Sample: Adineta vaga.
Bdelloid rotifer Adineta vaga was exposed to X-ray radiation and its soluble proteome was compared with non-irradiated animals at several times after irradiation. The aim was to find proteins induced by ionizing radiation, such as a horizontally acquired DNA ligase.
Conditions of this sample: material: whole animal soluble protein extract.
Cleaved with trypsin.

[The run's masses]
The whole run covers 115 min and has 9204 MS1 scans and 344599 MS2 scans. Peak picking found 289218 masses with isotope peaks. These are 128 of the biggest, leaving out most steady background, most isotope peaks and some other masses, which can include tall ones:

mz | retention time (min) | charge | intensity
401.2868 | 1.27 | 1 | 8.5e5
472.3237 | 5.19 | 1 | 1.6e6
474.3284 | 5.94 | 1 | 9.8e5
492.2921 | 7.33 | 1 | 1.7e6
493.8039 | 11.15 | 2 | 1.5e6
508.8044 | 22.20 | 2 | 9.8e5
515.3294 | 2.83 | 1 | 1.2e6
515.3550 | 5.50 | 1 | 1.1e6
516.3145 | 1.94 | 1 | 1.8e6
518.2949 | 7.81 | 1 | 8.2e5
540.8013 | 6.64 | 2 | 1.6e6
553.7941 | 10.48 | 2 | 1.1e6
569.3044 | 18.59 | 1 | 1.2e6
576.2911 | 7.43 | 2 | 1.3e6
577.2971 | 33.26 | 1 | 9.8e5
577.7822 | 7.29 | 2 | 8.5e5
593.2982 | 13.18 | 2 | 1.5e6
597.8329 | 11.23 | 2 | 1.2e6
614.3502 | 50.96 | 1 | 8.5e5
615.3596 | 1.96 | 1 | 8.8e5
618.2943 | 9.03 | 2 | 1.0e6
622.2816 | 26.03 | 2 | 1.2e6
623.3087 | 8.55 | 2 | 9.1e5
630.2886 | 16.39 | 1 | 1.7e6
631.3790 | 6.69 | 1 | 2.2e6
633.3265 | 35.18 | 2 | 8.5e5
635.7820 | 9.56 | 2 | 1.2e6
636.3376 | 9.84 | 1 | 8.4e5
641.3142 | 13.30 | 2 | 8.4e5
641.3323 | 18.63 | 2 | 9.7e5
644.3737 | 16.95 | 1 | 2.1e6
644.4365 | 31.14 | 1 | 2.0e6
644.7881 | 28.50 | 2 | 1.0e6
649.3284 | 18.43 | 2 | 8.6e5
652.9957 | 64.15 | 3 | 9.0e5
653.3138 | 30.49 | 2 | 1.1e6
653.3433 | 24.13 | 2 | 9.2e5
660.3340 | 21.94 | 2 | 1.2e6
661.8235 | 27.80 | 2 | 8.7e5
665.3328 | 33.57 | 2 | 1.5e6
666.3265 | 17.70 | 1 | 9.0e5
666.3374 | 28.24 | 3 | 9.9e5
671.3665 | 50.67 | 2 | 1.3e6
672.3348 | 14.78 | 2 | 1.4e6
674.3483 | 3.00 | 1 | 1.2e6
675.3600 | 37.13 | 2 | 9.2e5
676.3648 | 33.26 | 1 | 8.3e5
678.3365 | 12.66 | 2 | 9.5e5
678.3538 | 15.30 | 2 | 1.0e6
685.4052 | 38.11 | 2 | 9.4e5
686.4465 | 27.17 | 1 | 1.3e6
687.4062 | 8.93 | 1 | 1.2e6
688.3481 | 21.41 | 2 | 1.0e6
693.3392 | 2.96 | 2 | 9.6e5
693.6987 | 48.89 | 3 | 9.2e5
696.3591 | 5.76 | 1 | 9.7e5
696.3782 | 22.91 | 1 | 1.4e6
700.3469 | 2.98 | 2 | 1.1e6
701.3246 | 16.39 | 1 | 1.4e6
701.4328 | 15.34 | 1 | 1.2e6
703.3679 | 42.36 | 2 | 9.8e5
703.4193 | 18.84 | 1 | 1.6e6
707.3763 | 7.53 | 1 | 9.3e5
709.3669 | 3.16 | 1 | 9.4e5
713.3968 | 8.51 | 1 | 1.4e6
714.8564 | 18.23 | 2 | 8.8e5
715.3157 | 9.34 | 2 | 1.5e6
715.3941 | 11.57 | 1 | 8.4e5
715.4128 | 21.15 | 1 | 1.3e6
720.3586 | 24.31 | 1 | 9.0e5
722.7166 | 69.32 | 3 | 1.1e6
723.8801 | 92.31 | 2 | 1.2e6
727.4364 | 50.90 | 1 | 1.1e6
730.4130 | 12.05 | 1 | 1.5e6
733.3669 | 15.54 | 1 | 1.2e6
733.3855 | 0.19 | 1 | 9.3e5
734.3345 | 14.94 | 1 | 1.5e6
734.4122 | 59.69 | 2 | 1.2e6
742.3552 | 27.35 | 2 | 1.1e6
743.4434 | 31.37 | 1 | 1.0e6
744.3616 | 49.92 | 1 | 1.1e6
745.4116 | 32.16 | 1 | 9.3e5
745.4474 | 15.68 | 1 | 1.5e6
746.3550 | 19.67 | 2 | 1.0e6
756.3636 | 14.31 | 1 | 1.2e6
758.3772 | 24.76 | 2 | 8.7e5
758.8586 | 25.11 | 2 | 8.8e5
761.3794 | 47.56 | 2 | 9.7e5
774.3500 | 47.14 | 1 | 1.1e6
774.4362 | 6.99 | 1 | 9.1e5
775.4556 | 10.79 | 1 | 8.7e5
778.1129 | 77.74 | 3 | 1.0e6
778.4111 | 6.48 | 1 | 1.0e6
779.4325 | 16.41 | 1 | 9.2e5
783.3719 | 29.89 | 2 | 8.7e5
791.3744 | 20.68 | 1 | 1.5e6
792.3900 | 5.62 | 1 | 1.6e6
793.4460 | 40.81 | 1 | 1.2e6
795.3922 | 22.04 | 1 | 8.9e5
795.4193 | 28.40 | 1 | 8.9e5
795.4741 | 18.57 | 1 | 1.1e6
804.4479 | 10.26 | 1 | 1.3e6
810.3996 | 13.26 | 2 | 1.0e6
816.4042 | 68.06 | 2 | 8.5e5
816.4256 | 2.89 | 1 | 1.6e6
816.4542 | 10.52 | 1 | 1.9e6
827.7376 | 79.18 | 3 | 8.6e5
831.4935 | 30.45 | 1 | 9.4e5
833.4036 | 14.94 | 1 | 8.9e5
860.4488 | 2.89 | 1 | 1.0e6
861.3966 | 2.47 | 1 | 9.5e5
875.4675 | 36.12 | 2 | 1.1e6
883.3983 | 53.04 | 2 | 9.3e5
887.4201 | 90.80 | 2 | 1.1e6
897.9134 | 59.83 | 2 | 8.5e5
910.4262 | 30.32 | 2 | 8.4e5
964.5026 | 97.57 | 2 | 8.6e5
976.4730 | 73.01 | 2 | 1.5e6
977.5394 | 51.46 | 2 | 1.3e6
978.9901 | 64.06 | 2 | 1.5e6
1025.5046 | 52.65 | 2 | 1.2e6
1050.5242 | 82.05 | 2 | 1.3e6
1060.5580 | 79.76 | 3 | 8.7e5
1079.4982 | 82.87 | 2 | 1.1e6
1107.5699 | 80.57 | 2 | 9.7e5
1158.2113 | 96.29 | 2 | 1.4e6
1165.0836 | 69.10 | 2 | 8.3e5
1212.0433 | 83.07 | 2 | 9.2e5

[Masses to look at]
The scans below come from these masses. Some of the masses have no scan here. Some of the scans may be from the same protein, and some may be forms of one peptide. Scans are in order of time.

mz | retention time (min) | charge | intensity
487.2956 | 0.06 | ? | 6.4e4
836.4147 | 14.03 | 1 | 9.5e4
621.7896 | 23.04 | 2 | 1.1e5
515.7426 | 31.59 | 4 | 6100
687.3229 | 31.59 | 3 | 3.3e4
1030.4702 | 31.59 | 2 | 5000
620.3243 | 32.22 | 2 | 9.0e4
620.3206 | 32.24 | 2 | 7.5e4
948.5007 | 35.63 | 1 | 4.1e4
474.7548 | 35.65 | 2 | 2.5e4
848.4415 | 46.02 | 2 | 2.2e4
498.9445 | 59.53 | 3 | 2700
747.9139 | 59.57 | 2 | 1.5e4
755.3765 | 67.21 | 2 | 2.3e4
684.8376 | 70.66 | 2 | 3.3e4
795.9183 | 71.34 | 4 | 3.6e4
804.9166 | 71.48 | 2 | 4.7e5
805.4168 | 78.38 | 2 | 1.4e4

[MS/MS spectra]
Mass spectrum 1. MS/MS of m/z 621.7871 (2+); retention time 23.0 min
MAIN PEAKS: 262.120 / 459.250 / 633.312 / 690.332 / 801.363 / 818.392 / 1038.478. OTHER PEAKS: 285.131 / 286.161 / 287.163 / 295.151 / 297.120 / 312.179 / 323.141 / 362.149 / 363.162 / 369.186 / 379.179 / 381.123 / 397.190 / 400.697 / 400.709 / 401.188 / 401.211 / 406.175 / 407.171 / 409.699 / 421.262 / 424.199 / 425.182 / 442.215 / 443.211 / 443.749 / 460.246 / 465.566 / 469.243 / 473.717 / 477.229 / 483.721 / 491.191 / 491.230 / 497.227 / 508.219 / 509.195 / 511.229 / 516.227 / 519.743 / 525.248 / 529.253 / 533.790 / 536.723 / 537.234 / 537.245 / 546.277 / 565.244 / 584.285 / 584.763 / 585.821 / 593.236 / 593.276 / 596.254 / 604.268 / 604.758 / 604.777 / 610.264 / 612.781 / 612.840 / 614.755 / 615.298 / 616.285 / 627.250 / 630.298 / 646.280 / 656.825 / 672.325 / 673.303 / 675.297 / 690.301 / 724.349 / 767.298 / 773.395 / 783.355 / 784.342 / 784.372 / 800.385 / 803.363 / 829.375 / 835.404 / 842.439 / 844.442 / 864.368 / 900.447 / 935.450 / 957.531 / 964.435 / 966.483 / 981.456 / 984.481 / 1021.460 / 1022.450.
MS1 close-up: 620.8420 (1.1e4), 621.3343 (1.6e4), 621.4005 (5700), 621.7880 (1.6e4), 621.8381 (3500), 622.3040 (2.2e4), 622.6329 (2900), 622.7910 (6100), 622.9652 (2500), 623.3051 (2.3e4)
Ion assignments: 312.179 (y(2) +HR), 459.250 (y(3) +F), 546.277 (y(4) +S), 633.312 (y(5) +S), 690.332 (y(6) +G), 818.392 (y(7) +Q), 409.699 (y(7)²⁺), 981.456 (y(8) +Y), 491.230 (y(8)²⁺), 1038.478 (y(9) +G), 519.743 (y(9)²⁺), 593.276 (y(10)²⁺ +F), 262.120 (b(3) +GFG), 425.182 (b(4) +Y), 610.264 (b(6) +QG), 295.151 (y(2)-NH3), 442.215 (y(3)-NH3), 529.253 (y(4)-NH3), 615.298 (y(5)-H2O), 616.285 (y(5)-NH3), 672.325 (y(6)-H2O), 673.303 (y(6)-NH3), 800.385 (y(7)-H2O), 801.363 (y(7)-NH3), 400.697 (y(7)-H2O²⁺), 401.188 (y(7)-NH3²⁺), 964.435 (y(8)-NH3), 1021.460 (y(9)-NH3), 511.229 (y(9)-NH3²⁺), 584.763 (y(10)-NH3²⁺), 407.171 (b(4)-H2O), 593.236 (b(6)-NH3), 767.298 (b(8)-NH3), 397.190 (a(4)), 612.781 (precursor-H2O²⁺), 406.175 (GYQG internal)
Peptide call: GFGYQGSSFHR (secure)

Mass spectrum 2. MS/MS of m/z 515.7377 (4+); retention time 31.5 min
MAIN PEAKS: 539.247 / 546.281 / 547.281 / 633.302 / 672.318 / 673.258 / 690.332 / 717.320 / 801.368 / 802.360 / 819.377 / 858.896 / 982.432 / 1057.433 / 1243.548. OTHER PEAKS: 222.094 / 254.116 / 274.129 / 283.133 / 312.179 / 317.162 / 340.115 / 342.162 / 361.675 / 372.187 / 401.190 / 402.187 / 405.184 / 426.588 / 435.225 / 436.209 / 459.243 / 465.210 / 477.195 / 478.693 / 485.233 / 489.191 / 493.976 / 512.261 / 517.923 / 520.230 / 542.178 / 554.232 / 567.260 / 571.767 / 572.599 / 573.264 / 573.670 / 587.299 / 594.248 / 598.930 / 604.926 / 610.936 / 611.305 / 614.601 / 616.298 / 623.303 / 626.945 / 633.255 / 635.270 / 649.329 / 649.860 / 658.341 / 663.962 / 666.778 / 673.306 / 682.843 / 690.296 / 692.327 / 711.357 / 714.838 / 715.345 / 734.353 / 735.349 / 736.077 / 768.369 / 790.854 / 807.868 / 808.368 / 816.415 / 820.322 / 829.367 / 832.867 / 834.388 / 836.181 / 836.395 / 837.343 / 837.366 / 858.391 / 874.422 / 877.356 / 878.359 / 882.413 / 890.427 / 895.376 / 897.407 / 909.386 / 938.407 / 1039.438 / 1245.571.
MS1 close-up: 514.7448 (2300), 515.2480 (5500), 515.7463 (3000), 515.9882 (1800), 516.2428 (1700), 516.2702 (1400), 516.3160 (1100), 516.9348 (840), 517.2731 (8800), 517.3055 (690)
Ion assignments: 312.179 (y(2) +HR), 459.243 (y(3) +F), 546.281 (y(4) +S), 633.302 (y(5) +S), 317.162 (y(5)²⁺), 690.332 (y(6) +G), 819.377 (y(7) +E), 982.432 (y(8) +Y), 1039.438 (y(9) +G), 520.230 (y(9)²⁺), 1243.548 (y(11) +GF), 714.838 (y(12)²⁺ +K[+57.0215]), 807.868 (y(14)²⁺ +GE), 858.391 (y(15)²⁺ +T), 572.599 (y(15)³⁺), 938.407 (y(16)²⁺ +C[+57.0215]), 874.422 (b(8)), 672.318 (y(6)-H2O), 673.306 (y(6)-NH3), 801.368 (y(7)-H2O), 802.360 (y(7)-NH3), 401.190 (y(7)-H2O²⁺), 372.187 (GEK[+57.0215] internal), 715.345 (y(12)²⁺ isotope)
Peptide call: ALC[+57.0215]TGEK[+57.0215]GFGYEGSSFHR (probable)

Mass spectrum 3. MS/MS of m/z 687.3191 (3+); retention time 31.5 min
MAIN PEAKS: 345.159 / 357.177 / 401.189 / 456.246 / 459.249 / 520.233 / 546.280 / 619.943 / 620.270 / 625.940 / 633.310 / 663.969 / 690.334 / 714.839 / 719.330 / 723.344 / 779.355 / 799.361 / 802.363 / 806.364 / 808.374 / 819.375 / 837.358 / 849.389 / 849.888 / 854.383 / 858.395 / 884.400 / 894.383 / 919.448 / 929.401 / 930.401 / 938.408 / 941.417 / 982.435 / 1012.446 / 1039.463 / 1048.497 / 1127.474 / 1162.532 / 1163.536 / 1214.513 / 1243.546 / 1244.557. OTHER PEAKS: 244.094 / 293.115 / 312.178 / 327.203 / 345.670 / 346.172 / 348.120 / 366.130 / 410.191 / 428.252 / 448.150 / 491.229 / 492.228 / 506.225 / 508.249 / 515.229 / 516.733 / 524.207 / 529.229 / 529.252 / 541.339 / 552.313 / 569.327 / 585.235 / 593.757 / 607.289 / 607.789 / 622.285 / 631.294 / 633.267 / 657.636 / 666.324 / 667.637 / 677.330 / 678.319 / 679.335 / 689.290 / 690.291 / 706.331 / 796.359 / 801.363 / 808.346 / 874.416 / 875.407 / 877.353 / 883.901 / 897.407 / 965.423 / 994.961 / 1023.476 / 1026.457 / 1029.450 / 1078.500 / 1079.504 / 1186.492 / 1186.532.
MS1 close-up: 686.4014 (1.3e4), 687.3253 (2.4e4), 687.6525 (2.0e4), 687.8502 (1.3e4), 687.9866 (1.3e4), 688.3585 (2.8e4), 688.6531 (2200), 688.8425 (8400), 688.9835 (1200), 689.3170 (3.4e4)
Same neutral mass as scan 2, in a different charge state and at about the same time. Recurring here: scan 2's y(6), y(7), y(8), y(9)²⁺, y(11), y(12)²⁺, y(15)²⁺ and y(16)²⁺.
Ion assignments: 312.178 (y(2) +HR), 459.249 (y(3) +F), 546.280 (y(4) +S), 633.310 (y(5) +S), 690.334 (y(6) +G), 345.670 (y(6)²⁺), 819.375 (y(7) +E), 410.191 (y(7)²⁺), 982.435 (y(8) +Y), 1039.463 (y(9) +G), 520.233 (y(9)²⁺), 1186.532 (y(10) +F), 1243.546 (y(11) +G), 622.285 (y(11)²⁺), 714.839 (y(12)²⁺ +K[+57.0215]), 779.355 (y(13)²⁺ +E), 858.395 (y(15)²⁺ +TG), 938.408 (y(16)²⁺ +C[+57.0215]), 625.940 (y(16)³⁺), 994.961 (y(17)²⁺ +L), 345.159 (b(3) +ALC[+57.0215]), 874.416 (b(8)), 1078.500 (b(10) +FG), 529.252 (y(4)-NH3), 401.189 (y(7)-H2O²⁺), 965.423 (y(8)-NH3), 706.331 (y(12)-NH3²⁺), 849.389 (y(15)-H2O²⁺), 849.888 (y(15)-NH3²⁺), 929.401 (y(16)-H2O²⁺), 293.115 (YE internal), 448.150 (C[+57.0215]TGE internal), 1079.504 (b(10) isotope), 1244.557 (y(11) isotope)
Peptide call: ALC[+57.0215]TGEK[+57.0215]GFGYEGSSFHR (favoured)

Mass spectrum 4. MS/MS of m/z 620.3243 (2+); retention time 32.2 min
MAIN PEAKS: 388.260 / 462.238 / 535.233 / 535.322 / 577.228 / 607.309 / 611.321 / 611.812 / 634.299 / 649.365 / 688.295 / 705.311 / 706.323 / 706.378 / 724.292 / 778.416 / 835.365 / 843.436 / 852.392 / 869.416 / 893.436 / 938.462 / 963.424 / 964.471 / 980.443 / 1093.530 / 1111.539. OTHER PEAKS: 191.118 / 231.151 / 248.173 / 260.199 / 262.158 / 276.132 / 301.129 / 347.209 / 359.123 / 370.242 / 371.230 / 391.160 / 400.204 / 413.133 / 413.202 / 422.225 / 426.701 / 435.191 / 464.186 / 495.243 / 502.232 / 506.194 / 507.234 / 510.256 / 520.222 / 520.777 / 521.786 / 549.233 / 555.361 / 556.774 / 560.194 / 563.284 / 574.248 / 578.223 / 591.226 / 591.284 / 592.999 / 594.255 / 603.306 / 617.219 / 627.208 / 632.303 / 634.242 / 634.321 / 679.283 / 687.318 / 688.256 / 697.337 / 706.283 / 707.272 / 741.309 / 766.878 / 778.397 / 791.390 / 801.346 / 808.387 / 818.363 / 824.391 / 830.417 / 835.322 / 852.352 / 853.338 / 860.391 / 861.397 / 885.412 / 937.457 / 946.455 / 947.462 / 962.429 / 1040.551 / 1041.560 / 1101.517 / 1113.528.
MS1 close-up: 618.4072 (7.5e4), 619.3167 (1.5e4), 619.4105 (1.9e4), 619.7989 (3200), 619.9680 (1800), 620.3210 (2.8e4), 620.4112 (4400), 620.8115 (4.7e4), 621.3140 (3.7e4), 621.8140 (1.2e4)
Ion assignments: 260.199 (y(2) +LK), 388.260 (y(3) +Q), 535.322 (y(4) +F), 649.365 (y(5) +N), 778.416 (y(6) +E), 893.436 (y(7) +D), 964.471 (y(8) +A), 1111.539 (y(9) +F), 347.209 (b(3) +KFA), 462.238 (b(4) +D), 591.284 (b(5) +E), 705.311 (b(6) +N), 852.392 (b(7) +F), 426.701 (b(7)²⁺), 980.443 (b(8) +Q), 1093.530 (b(9) +L), 371.230 (y(3)-NH3), 946.455 (y(8)-H2O), 947.462 (y(8)-NH3), 574.248 (b(5)-NH3), 687.318 (b(6)-H2O), 688.295 (b(6)-NH3), 835.365 (b(7)-NH3), 962.429 (b(8)-H2O), 963.424 (b(8)-NH3), 248.173 (a(2)), 563.284 (a(5)), 824.391 (a(7)), 611.321 (precursor-H2O²⁺), 611.812 (precursor-NH3²⁺), 276.132 (FQ internal), 359.123 (DEN internal), 391.160 (ENF internal)
Peptide call: KFADENFQLK (probable) or KFADENFQIK (outside chance)
Leucine and isoleucine cannot be told apart here.

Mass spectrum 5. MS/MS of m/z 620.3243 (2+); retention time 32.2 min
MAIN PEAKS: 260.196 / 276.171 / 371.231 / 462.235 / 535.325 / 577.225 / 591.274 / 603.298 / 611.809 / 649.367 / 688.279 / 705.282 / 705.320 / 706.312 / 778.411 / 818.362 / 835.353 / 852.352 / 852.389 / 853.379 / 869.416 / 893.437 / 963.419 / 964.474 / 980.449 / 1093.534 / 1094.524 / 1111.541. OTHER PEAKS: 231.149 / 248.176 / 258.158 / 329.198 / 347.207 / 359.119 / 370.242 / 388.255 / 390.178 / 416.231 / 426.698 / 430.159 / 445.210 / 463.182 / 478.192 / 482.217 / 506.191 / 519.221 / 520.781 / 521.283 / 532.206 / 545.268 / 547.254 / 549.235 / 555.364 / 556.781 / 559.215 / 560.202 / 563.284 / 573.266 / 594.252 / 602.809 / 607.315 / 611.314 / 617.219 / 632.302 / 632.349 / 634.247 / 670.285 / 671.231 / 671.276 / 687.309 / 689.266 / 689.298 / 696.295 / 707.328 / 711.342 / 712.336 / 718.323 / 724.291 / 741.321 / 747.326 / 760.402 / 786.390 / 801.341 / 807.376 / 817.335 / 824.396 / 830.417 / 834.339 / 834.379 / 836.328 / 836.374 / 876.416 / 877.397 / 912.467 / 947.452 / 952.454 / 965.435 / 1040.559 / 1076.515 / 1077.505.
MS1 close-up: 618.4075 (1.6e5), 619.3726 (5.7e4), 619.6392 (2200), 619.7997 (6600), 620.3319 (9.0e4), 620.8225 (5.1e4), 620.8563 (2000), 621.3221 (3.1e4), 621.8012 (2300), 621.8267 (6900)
The same precursor as scan 4 and at about the same time. Recurring here: scan 4's y(2), y(3), y(4), y(5), y(6), y(7), y(8) and y(9).
Ion assignments: 260.196 (y(2) +LK), 388.255 (y(3) +Q), 535.325 (y(4) +F), 649.367 (y(5) +N), 778.411 (y(6) +E), 893.437 (y(7) +D), 964.474 (y(8) +A), 1111.541 (y(9) +F), 276.171 (b(2) +KF), 347.207 (b(3) +A), 462.235 (b(4) +D), 591.274 (b(5) +E), 705.320 (b(6) +N), 852.389 (b(7) +F), 426.698 (b(7)²⁺), 980.449 (b(8) +Q), 1093.534 (b(9) +L), 370.242 (y(3)-H2O), 371.231 (y(3)-NH3), 760.402 (y(6)-H2O), 876.416 (y(7)-NH3), 947.452 (y(8)-NH3), 1094.524 (y(9)-NH3), 258.158 (b(2)-H2O), 329.198 (b(3)-H2O), 445.210 (b(4)-NH3), 573.266 (b(5)-H2O), 687.309 (b(6)-H2O), 834.379 (b(7)-H2O), 963.419 (b(8)-NH3), 482.217 (b(8)-NH3²⁺), 248.176 (a(2)), 563.284 (a(5)), 824.396 (a(7)), 952.454 (a(8)), 611.314 (precursor-H2O²⁺), 611.809 (precursor-NH3²⁺), 359.119 (DEN internal), 390.178 (NFQ internal), 430.159 (ADEN internal), 463.182 (FADE internal), 506.191 (DENF internal), 519.221 (ENFQ internal)
Peptide call: KFADENFQLK (probable) or KFADENFQIK (outside chance)
Leucine and isoleucine cannot be told apart here.

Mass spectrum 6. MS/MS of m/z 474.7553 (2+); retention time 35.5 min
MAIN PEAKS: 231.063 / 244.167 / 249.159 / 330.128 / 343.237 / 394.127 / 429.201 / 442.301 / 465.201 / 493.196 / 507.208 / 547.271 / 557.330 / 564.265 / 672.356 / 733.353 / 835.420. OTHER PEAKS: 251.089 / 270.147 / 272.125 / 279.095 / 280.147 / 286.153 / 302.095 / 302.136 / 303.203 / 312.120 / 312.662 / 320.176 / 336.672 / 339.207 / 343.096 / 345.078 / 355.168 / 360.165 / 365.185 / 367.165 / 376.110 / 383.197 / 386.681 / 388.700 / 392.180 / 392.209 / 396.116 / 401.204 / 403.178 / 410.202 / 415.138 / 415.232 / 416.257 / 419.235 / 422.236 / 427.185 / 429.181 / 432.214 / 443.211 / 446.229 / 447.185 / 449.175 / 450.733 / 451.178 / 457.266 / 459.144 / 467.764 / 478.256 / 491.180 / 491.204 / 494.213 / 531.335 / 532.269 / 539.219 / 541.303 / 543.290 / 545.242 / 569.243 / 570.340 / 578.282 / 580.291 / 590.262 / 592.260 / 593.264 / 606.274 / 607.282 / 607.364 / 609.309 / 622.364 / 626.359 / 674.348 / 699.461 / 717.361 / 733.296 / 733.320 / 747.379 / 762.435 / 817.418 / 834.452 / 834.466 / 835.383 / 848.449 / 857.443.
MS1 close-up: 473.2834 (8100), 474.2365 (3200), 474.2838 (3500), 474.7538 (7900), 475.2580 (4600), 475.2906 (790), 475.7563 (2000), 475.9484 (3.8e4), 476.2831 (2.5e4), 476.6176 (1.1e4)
Ion assignments: 244.167 (y(2) +PK), 343.237 (y(3) +V), 442.301 (y(4) +V), 557.330 (y(5) +D), 672.356 (y(6) +D), 835.420 (y(7) +Y), 392.180 (b(3) +LYD), 507.208 (b(4) +D), 606.274 (b(5) +V), 817.418 (y(7)-H2O), 249.159 (a(2)), 578.282 (a(5)), 330.128 (DDV internal), 394.127 (YDD internal), 429.201 (DDVV internal), 493.196 (YDDV internal)
Peptide call: LYDDVVPK (secure)

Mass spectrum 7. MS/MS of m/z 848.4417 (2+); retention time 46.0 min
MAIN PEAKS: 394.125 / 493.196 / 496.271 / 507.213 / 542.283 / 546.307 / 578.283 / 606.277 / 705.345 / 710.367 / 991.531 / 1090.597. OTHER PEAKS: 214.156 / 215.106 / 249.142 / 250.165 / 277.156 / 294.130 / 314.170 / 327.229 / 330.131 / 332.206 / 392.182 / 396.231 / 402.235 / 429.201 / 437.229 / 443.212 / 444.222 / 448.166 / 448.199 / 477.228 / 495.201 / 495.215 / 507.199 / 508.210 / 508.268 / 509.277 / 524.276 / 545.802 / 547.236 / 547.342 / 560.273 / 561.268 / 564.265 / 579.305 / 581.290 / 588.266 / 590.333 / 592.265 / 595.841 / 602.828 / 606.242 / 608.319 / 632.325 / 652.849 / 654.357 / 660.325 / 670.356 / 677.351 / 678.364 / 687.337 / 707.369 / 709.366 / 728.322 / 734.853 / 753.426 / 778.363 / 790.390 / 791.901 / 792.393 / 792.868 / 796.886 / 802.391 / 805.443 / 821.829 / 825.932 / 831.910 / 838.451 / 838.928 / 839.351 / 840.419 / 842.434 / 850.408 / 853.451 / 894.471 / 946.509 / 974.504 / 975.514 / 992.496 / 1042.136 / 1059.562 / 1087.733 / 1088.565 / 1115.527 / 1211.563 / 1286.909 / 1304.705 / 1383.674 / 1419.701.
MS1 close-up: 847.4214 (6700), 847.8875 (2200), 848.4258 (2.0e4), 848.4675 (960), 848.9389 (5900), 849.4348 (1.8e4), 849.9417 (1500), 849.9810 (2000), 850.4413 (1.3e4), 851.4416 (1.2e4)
Against scan 6, this peptide measures about 747.37 Da heavier. Shared peaks include scan 6's b(3), b(4) and b(5). Moved by the same mass: that scan's y(2) to 991.531 (y(8) here), y(3) to 1090.597 (y(9) here), y(5) to 1304.705 (y(11) here), y(6) to 1419.701 (y(12) here).
Ion assignments: 608.319 (y(5)), 709.366 (y(6) +T), 894.471 (y(7) +K[+57.0215]), 991.531 (y(8) +P), 496.271 (y(8)²⁺), 1090.597 (y(9) +V), 545.802 (y(9)²⁺), 1304.705 (y(11) +DV), 652.849 (y(11)²⁺), 1419.701 (y(12) +D), 710.367 (y(12)²⁺), 791.901 (y(13)²⁺ +Y), 277.156 (b(2) +LY), 392.182 (b(3) +D), 507.213 (b(4) +D), 606.277 (b(5) +V), 705.345 (b(6) +V), 802.391 (b(7) +P), 1088.565 (b(9) +K[+57.0215]T), 974.504 (y(8)-NH3), 588.266 (b(5)-H2O), 687.337 (b(6)-H2O), 578.283 (a(5)), 677.351 (a(6)), 314.170 (DVV internal), 330.131 (DDV internal), 394.125 (YDD internal), 429.201 (DDVV internal), 493.196 (YDDV internal), 670.356 (PK[+57.0215]TTAN internal)
Peptide call: LYDDVVPK[+57.0215]TTANFR (probable)

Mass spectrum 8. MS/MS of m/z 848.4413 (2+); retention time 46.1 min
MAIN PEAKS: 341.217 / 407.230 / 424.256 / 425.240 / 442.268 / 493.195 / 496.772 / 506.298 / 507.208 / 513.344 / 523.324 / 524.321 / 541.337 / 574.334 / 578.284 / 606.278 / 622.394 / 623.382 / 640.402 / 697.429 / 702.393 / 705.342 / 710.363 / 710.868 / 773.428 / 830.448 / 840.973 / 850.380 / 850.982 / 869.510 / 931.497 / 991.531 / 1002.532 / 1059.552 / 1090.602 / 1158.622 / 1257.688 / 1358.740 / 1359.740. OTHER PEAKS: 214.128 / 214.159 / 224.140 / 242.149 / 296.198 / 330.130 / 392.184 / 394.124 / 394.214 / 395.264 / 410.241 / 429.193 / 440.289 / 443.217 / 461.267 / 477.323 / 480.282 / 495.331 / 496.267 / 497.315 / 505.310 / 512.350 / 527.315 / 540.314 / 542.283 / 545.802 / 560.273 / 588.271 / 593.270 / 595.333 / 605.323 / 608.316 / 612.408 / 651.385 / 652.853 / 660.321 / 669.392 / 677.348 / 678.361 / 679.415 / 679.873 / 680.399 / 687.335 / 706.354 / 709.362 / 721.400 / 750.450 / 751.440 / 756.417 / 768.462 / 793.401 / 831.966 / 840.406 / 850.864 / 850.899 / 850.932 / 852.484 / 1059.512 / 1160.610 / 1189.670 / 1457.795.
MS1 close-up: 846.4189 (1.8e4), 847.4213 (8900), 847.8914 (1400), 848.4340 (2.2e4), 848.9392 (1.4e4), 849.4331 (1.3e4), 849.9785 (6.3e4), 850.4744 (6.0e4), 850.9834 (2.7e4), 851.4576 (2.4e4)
The same precursor as scan 7 and at about the same time. Recurring here: that scan's y(5), y(6), y(8), y(8)²⁺, y(9), y(9)²⁺, y(11)²⁺ and y(12)²⁺.
Ion assignments: 608.316 (y(5)), 709.362 (y(6) +T), 991.531 (y(8) +PK[+57.0215]), 496.267 (y(8)²⁺), 1090.602 (y(9) +V), 545.802 (y(9)²⁺), 1189.670 (y(10) +V), 595.333 (y(10)²⁺), 652.853 (y(11)²⁺ +D), 710.363 (y(12)²⁺ +D), 392.184 (b(3) +LYD), 507.208 (b(4) +D), 606.278 (b(5) +V), 705.342 (b(6) +V), 588.271 (b(5)-H2O), 687.335 (b(6)-H2O), 578.284 (a(5)), 677.348 (a(6)), 710.868 (y(12)²⁺ isotope)
Peptide call: LYDDVVPK[+57.0215]TTANFR (favoured)

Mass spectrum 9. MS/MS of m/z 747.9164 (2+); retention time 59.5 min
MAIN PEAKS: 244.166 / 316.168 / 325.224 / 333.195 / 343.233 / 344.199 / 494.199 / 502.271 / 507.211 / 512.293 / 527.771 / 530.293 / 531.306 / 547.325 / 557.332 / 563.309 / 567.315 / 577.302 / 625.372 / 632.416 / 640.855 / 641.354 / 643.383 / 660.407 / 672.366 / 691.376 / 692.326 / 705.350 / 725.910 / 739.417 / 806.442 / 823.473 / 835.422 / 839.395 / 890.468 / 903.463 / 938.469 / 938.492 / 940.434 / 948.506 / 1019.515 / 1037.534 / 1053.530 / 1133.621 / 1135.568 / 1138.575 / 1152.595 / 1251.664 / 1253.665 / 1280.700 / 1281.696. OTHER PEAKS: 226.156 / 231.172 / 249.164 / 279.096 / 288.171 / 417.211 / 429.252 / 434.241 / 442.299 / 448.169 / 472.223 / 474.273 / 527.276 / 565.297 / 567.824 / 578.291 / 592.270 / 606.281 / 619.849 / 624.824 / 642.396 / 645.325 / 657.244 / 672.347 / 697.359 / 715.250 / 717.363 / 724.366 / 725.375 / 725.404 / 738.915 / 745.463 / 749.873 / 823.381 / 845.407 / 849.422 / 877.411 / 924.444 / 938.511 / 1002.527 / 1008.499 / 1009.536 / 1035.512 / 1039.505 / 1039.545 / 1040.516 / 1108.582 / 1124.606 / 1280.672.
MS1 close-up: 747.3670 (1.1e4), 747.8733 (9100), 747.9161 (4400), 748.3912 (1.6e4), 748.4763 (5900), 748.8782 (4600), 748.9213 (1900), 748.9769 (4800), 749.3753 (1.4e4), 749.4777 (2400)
Against scan 6, this peptide measures about 546.32 Da heavier. The peaks in common include that scan's y(2), y(3), y(4), y(5), y(6) and y(7). Shifted by that mass: scan 6's b(3) to 938.492 (b(7) here), b(4) to 1053.530 (b(8) here), b(5) to 1152.595 (b(9) here).
Ion assignments: 244.166 (y(2) +PK), 343.233 (y(3) +V), 442.299 (y(4) +V), 557.332 (y(5) +D), 672.347 (y(6) +D), 835.422 (y(7) +Y), 948.506 (y(8) +L), 1133.621 (y(9) +K[+57.0215]), 567.315 (y(9)²⁺), 1280.700 (y(10) +F), 640.855 (y(10)²⁺), 691.376 (y(11)²⁺ +T), 547.325 (b(4)), 660.407 (b(5) +L), 823.473 (b(6) +Y), 938.492 (b(7) +D), 1053.530 (b(8) +D), 527.276 (b(8)²⁺), 1152.595 (b(9) +V), 1251.664 (b(10) +V), 226.156 (y(2)-H2O), 325.224 (y(3)-H2O), 344.199 (b(3)-H2O), 530.293 (b(4)-NH3), 642.396 (b(5)-H2O), 643.383 (b(5)-NH3), 806.442 (b(6)-NH3), 1035.512 (b(8)-H2O), 1135.568 (b(9)-NH3), 632.416 (a(5)), 1124.606 (a(9)), 738.915 (precursor-H2O²⁺), 279.096 (YD internal), 333.195 (FK[+57.0215] internal), 434.241 (TFK[+57.0215] internal), 507.211 (LYDD internal), 577.302 (K[+57.0215]LYD internal), 641.354 (y(10)²⁺ isotope), 739.417 (precursor-H2O²⁺ isotope), 1281.696 (y(10) isotope)
Peptide call: ITFK[+57.0215]LYDDVVPK (probable)

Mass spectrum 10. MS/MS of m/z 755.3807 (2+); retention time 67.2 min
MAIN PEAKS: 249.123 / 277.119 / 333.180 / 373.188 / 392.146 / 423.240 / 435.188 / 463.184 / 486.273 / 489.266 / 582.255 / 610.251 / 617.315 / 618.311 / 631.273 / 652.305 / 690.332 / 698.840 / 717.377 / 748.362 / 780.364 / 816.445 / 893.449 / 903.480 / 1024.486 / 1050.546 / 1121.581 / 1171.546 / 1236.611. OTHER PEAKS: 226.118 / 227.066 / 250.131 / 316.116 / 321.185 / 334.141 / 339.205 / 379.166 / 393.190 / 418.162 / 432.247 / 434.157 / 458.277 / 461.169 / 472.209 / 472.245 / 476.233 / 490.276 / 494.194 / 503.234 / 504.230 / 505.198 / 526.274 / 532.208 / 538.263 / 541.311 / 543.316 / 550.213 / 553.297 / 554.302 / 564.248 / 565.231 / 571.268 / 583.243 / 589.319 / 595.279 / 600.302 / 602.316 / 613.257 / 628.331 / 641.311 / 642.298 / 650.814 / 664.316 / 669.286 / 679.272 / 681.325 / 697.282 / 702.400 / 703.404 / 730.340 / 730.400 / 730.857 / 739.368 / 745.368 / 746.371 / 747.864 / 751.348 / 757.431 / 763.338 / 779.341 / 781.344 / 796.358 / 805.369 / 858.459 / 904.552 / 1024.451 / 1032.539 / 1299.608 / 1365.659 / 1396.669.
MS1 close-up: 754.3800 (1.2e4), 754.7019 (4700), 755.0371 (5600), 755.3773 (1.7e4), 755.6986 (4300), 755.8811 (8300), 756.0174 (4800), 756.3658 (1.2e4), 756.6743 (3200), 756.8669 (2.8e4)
Ion assignments: 423.240 (y(3) +FTR), 538.263 (y(4) +D), 595.279 (y(5) +G), 652.305 (y(6) +G), 780.364 (y(7) +Q), 893.449 (y(8) +L), 1024.486 (y(9) +M), 1171.546 (y(10) +F), 1299.608 (y(11) +Q), 1396.669 (y(12) +P), 698.840 (y(12)²⁺), 339.205 (b(3) +IPQ), 486.273 (b(4) +F), 617.315 (b(5) +M), 730.400 (b(6) +L), 858.459 (b(7) +Q), 763.338 (y(7)-NH3), 504.230 (y(9)-NH3²⁺), 641.311 (y(11)-H2O²⁺), 690.332 (y(12)-NH3²⁺), 458.277 (a(4)), 589.319 (a(5)), 702.400 (a(6)), 746.371 (precursor-H2O²⁺), 373.188 (PQF internal), 745.368 (PQFMLQ internal)
Peptide call: IPQFMLQGGDFTR (secure)

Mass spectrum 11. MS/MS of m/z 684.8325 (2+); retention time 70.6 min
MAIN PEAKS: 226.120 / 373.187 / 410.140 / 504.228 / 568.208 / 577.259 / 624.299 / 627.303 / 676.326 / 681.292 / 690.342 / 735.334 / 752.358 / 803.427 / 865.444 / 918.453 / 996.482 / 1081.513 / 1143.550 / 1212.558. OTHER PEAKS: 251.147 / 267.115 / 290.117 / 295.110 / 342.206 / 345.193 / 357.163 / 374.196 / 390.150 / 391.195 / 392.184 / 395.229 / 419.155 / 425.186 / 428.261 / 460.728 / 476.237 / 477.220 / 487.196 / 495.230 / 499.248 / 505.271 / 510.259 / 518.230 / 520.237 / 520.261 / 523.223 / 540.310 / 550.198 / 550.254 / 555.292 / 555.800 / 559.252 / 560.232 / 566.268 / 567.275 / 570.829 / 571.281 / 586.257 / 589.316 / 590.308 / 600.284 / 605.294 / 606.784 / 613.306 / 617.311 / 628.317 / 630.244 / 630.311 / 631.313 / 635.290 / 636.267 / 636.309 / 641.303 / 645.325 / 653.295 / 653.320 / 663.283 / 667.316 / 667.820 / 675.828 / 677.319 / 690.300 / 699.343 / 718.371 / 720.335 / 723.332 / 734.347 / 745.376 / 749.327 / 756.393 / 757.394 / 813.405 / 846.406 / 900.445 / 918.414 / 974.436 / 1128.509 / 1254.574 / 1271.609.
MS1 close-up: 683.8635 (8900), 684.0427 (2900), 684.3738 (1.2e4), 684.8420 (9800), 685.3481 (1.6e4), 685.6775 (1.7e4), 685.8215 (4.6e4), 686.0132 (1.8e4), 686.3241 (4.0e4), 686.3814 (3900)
Ion assignments: 395.229 (y(3) +FTK), 510.259 (y(4) +D), 567.275 (y(5) +G), 624.299 (y(6) +G), 752.358 (y(7) +Q), 865.444 (y(8) +L), 996.482 (y(9) +M), 1143.550 (y(10) +F), 1271.609 (y(11) +Q), 636.309 (y(11)²⁺), 226.120 (b(2) +PQ), 373.187 (b(3) +F), 504.228 (b(4) +M), 617.311 (b(5) +L), 745.376 (b(6) +Q), 974.436 (b(9) +GGD), 550.254 (y(5)-NH3), 734.347 (y(7)-H2O), 735.334 (y(7)-NH3), 1254.574 (y(11)-NH3), 627.303 (y(11)-H2O²⁺), 487.196 (b(4)-NH3), 600.284 (b(5)-NH3), 345.193 (a(3)), 589.316 (a(5)), 675.828 (precursor-H2O²⁺), 676.326 (precursor-NH3²⁺), 520.261 (QFML internal)
Peptide call: PQFMLQGGDFTK (secure)

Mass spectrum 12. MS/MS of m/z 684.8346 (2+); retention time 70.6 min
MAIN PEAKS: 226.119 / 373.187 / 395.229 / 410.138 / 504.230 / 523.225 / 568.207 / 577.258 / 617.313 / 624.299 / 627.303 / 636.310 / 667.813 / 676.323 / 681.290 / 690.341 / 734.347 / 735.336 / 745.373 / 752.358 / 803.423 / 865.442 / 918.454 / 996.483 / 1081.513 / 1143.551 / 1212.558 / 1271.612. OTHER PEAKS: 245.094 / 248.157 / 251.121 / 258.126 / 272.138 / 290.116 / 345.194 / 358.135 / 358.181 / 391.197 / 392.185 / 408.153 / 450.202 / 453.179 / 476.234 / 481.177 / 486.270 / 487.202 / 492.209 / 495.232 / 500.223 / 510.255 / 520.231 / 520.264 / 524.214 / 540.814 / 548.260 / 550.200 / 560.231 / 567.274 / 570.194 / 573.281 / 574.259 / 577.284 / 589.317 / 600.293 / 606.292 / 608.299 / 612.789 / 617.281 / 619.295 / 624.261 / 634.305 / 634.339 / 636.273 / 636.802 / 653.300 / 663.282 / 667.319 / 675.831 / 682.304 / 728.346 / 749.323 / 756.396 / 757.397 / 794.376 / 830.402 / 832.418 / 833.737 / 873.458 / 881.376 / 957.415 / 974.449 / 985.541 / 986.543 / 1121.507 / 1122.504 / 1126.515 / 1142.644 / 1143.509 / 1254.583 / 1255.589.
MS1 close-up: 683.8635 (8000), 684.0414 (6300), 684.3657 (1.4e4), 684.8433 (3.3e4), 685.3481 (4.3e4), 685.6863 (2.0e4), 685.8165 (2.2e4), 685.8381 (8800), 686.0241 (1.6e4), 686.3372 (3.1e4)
The same precursor as scan 11 and at about the same time. Shared peaks include that scan's y(5), y(6), y(7), y(8), y(9), y(10), y(11) and y(11)²⁺.
Ion assignments: 248.157 (y(2) +TK), 395.229 (y(3) +F), 510.255 (y(4) +D), 567.274 (y(5) +G), 624.299 (y(6) +G), 752.358 (y(7) +Q), 865.442 (y(8) +L), 996.483 (y(9) +M), 1143.551 (y(10) +F), 1271.612 (y(11) +Q), 636.310 (y(11)²⁺), 226.119 (b(2) +PQ), 373.187 (b(3) +F), 504.230 (b(4) +M), 617.313 (b(5) +L), 745.373 (b(6) +Q), 974.449 (b(9) +GGD), 1121.507 (b(10) +F), 606.292 (y(6)-H2O), 734.347 (y(7)-H2O), 735.336 (y(7)-NH3), 1126.515 (y(10)-NH3), 1254.583 (y(11)-NH3), 627.303 (y(11)-H2O²⁺), 487.202 (b(4)-NH3), 728.346 (b(6)-NH3), 957.415 (b(9)-NH3), 345.194 (a(3)), 476.234 (a(4)), 589.317 (a(5)), 675.831 (precursor-H2O²⁺), 676.323 (precursor-NH3²⁺), 358.135 (QGGD internal), 520.264 (QFML internal), 1122.504 (b(10) isotope)
Peptide call: PQFMLQGGDFTK (secure)

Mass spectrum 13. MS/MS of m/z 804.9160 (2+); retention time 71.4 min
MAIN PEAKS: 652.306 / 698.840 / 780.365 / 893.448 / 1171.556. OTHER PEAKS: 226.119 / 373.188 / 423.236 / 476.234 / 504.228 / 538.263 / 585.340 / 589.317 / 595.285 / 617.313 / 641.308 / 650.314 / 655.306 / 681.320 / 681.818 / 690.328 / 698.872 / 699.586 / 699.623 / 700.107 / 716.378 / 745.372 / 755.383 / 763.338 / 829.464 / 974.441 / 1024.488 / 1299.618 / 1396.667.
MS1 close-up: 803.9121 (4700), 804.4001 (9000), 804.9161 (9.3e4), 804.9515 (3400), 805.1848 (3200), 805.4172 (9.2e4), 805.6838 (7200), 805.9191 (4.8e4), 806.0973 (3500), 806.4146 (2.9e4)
Relative to scan 10, the neutral mass is about 99.07 Da heavier. Shared peaks include scan 10's y(6), y(7), y(8), y(9), y(10), y(11), y(12) and y(12)²⁺. Moved by the same mass: scan 10's b(4) to 585.340 (b(5) here), b(5) to 716.378 (b(6) here), b(6) to 829.464 (b(7) here).
Ion assignments: 423.236 (y(3) +FTR), 538.263 (y(4) +D), 595.285 (y(5) +G), 652.306 (y(6) +G), 780.365 (y(7) +Q), 893.448 (y(8) +L), 1024.488 (y(9) +M), 1171.556 (y(10) +F), 1299.618 (y(11) +Q), 650.314 (y(11)²⁺), 1396.667 (y(12) +P), 698.840 (y(12)²⁺), 755.383 (y(13)²⁺ +I), 585.340 (b(5)), 716.378 (b(6) +M), 829.464 (b(7) +L), 763.338 (y(7)-NH3), 641.308 (y(11)-H2O²⁺), 690.328 (y(12)-NH3²⁺), 226.119 (PQ internal), 373.188 (PQF internal), 504.228 (PQFM internal), 617.313 (PQFML internal), 745.372 (PQFMLQ internal)
Peptide call: VIPQFMLQGGDFTR (secure)

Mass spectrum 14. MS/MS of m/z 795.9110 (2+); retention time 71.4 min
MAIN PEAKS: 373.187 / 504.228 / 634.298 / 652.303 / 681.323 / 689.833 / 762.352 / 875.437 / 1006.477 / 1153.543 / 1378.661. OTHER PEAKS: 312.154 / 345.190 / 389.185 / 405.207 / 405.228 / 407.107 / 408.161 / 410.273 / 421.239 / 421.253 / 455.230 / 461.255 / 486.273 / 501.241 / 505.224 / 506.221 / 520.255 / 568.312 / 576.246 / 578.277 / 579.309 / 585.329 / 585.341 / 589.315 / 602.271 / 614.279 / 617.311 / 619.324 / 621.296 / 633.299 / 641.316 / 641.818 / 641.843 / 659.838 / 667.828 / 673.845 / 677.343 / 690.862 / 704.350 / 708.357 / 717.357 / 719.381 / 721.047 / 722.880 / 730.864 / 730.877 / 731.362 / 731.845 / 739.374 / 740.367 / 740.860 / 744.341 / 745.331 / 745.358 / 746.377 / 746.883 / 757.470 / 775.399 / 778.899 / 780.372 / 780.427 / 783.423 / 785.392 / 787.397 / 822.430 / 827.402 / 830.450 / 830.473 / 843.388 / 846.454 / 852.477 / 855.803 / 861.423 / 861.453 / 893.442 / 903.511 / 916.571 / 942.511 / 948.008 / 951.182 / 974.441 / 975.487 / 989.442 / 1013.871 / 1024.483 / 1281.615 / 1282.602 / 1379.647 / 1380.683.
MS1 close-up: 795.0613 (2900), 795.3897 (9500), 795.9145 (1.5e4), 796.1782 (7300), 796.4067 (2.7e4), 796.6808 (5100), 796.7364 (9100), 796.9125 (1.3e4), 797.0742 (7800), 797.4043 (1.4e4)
Ion assignments: no assignments
Peptide call: unknown

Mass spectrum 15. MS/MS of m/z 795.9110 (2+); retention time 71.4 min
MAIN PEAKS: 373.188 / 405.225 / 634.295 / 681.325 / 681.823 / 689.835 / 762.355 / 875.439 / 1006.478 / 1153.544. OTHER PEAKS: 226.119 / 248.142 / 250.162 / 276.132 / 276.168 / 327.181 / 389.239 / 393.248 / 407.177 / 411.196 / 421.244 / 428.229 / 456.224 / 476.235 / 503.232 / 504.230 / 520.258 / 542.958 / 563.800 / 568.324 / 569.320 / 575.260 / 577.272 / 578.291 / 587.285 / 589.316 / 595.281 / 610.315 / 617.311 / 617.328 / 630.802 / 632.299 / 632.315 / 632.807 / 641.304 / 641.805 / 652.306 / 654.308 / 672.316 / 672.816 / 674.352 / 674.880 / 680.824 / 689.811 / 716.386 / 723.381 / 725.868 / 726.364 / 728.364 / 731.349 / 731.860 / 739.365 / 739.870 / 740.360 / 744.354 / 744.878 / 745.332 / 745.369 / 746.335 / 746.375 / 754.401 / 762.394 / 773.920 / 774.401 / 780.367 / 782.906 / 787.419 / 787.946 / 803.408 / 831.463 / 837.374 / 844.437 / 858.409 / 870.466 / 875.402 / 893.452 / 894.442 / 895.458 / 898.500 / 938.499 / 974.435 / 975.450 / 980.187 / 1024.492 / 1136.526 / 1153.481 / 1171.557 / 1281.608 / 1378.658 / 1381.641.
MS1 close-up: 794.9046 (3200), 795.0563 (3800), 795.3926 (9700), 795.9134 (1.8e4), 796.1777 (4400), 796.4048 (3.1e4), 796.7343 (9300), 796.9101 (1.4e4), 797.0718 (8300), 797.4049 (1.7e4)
Ion assignments: no assignments
Peptide call: unknown

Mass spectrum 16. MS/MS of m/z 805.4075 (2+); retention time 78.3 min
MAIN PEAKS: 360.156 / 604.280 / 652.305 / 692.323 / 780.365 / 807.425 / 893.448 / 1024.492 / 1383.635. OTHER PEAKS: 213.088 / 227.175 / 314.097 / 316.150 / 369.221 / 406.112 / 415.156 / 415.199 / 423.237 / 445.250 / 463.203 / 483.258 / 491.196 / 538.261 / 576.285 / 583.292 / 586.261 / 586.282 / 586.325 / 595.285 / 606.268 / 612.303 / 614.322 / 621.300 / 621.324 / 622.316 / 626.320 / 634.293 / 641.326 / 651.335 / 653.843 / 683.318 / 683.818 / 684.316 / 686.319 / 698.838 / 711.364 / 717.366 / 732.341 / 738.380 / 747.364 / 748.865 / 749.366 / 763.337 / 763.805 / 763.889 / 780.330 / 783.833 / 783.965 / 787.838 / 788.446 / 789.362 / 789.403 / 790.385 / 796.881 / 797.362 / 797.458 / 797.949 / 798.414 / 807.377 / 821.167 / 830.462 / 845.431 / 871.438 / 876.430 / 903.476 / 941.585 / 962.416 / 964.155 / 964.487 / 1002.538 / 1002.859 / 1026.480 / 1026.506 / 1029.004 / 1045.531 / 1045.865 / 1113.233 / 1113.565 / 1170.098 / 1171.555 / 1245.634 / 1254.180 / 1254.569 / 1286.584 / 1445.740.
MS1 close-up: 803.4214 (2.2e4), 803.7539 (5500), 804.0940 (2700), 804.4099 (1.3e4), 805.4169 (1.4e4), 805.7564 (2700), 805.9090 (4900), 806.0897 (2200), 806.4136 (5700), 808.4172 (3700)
Relative to scan 13, the neutral mass is about 0.98 Da heavier. Shared peaks include that scan's y(3), y(4), y(5), y(6), y(7), y(8), y(9) and y(10). Shifted by that mass: scan 13's b(5) to 586.325, b(6) to 717.366.
Ion assignments: 423.237 (y(3) +FTR), 538.261 (y(4) +D), 595.285 (y(5) +G), 652.305 (y(6) +G), 780.365 (y(7) +Q), 893.448 (y(8) +L), 1024.492 (y(9) +M), 1171.555 (y(10) +F), 586.282 (y(10)²⁺), 586.325 (b(5)), 717.366 (b(6) +M), 634.293 (y(6)-H2O), 763.337 (y(7)-NH3), 876.430 (y(8)-NH3), 747.364 (y(13)-NH3²⁺)
Peptide call: VIPQ[+0.9840]FMLQGGDFTR (favoured)

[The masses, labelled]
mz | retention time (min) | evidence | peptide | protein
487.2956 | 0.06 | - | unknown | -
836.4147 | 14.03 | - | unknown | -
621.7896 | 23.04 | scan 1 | GFGYQGSSFHR | a variant or close relative of Peptidyl-prolyl cis-trans isomerase (A0A816D7C0)
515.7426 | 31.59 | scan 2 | ALC[+57.0215]TGEK[+57.0215]GFGYEGSSFHR | a variant or close relative of Peptidyl-prolyl cis-trans isomerase (A0A816D7C0)
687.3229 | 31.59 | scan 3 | ALC[+57.0215]TGEK[+57.0215]GFGYEGSSFHR (uncertain) | a variant or close relative of Peptidyl-prolyl cis-trans isomerase (A0A816D7C0), if the peptide is right
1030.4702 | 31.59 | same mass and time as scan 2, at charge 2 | ALC[+57.0215]TGEK[+57.0215]GFGYEGSSFHR | a variant or close relative of Peptidyl-prolyl cis-trans isomerase (A0A816D7C0)
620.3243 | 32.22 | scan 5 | KFADENFQLK | a variant or close relative of Peptidyl-prolyl cis-trans isomerase (A0A816D7C0)
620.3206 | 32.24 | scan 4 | KFADENFQLK | a variant or close relative of Peptidyl-prolyl cis-trans isomerase (A0A816D7C0)
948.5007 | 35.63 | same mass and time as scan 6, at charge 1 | LYDDVVPK | Peptidyl-prolyl cis-trans isomerase (A0A816D7C0)
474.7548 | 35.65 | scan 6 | LYDDVVPK | Peptidyl-prolyl cis-trans isomerase (A0A816D7C0)
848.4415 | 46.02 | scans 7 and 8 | LYDDVVPK[+57.0215]TTANFR | a variant or close relative of Peptidyl-prolyl cis-trans isomerase (A0A816D7C0)
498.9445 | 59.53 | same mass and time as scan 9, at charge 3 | ITFK[+57.0215]LYDDVVPK | Peptidyl-prolyl cis-trans isomerase (A0A816D7C0)
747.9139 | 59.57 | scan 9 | ITFK[+57.0215]LYDDVVPK | Peptidyl-prolyl cis-trans isomerase (A0A816D7C0)
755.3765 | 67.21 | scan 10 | IPQFMLQGGDFTR | Peptidyl-prolyl cis-trans isomerase (A0A816D7C0)
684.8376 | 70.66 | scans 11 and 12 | PQFMLQGGDFTK | a variant or close relative of Peptidyl-prolyl cis-trans isomerase (A0A816D7C0)
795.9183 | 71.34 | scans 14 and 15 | unknown | -
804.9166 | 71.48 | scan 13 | VIPQFMLQGGDFTR | Peptidyl-prolyl cis-trans isomerase (A0A816D7C0)
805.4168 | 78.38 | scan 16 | VIPQ[+0.9840]FMLQGGDFTR (uncertain) | Peptidyl-prolyl cis-trans isomerase (A0A816D7C0), if the peptide is right

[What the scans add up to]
- Scans 1, 2, 4, 5, 6, 7, 9, 10, 11, 12 and 13: 9 peptides of Peptidyl-prolyl cis-trans isomerase (EDS130_LOCUS12117, A0A816D7C0, Adineta ricciae) or of its close relatives. Scans 3, 8 and 16 may belong here too.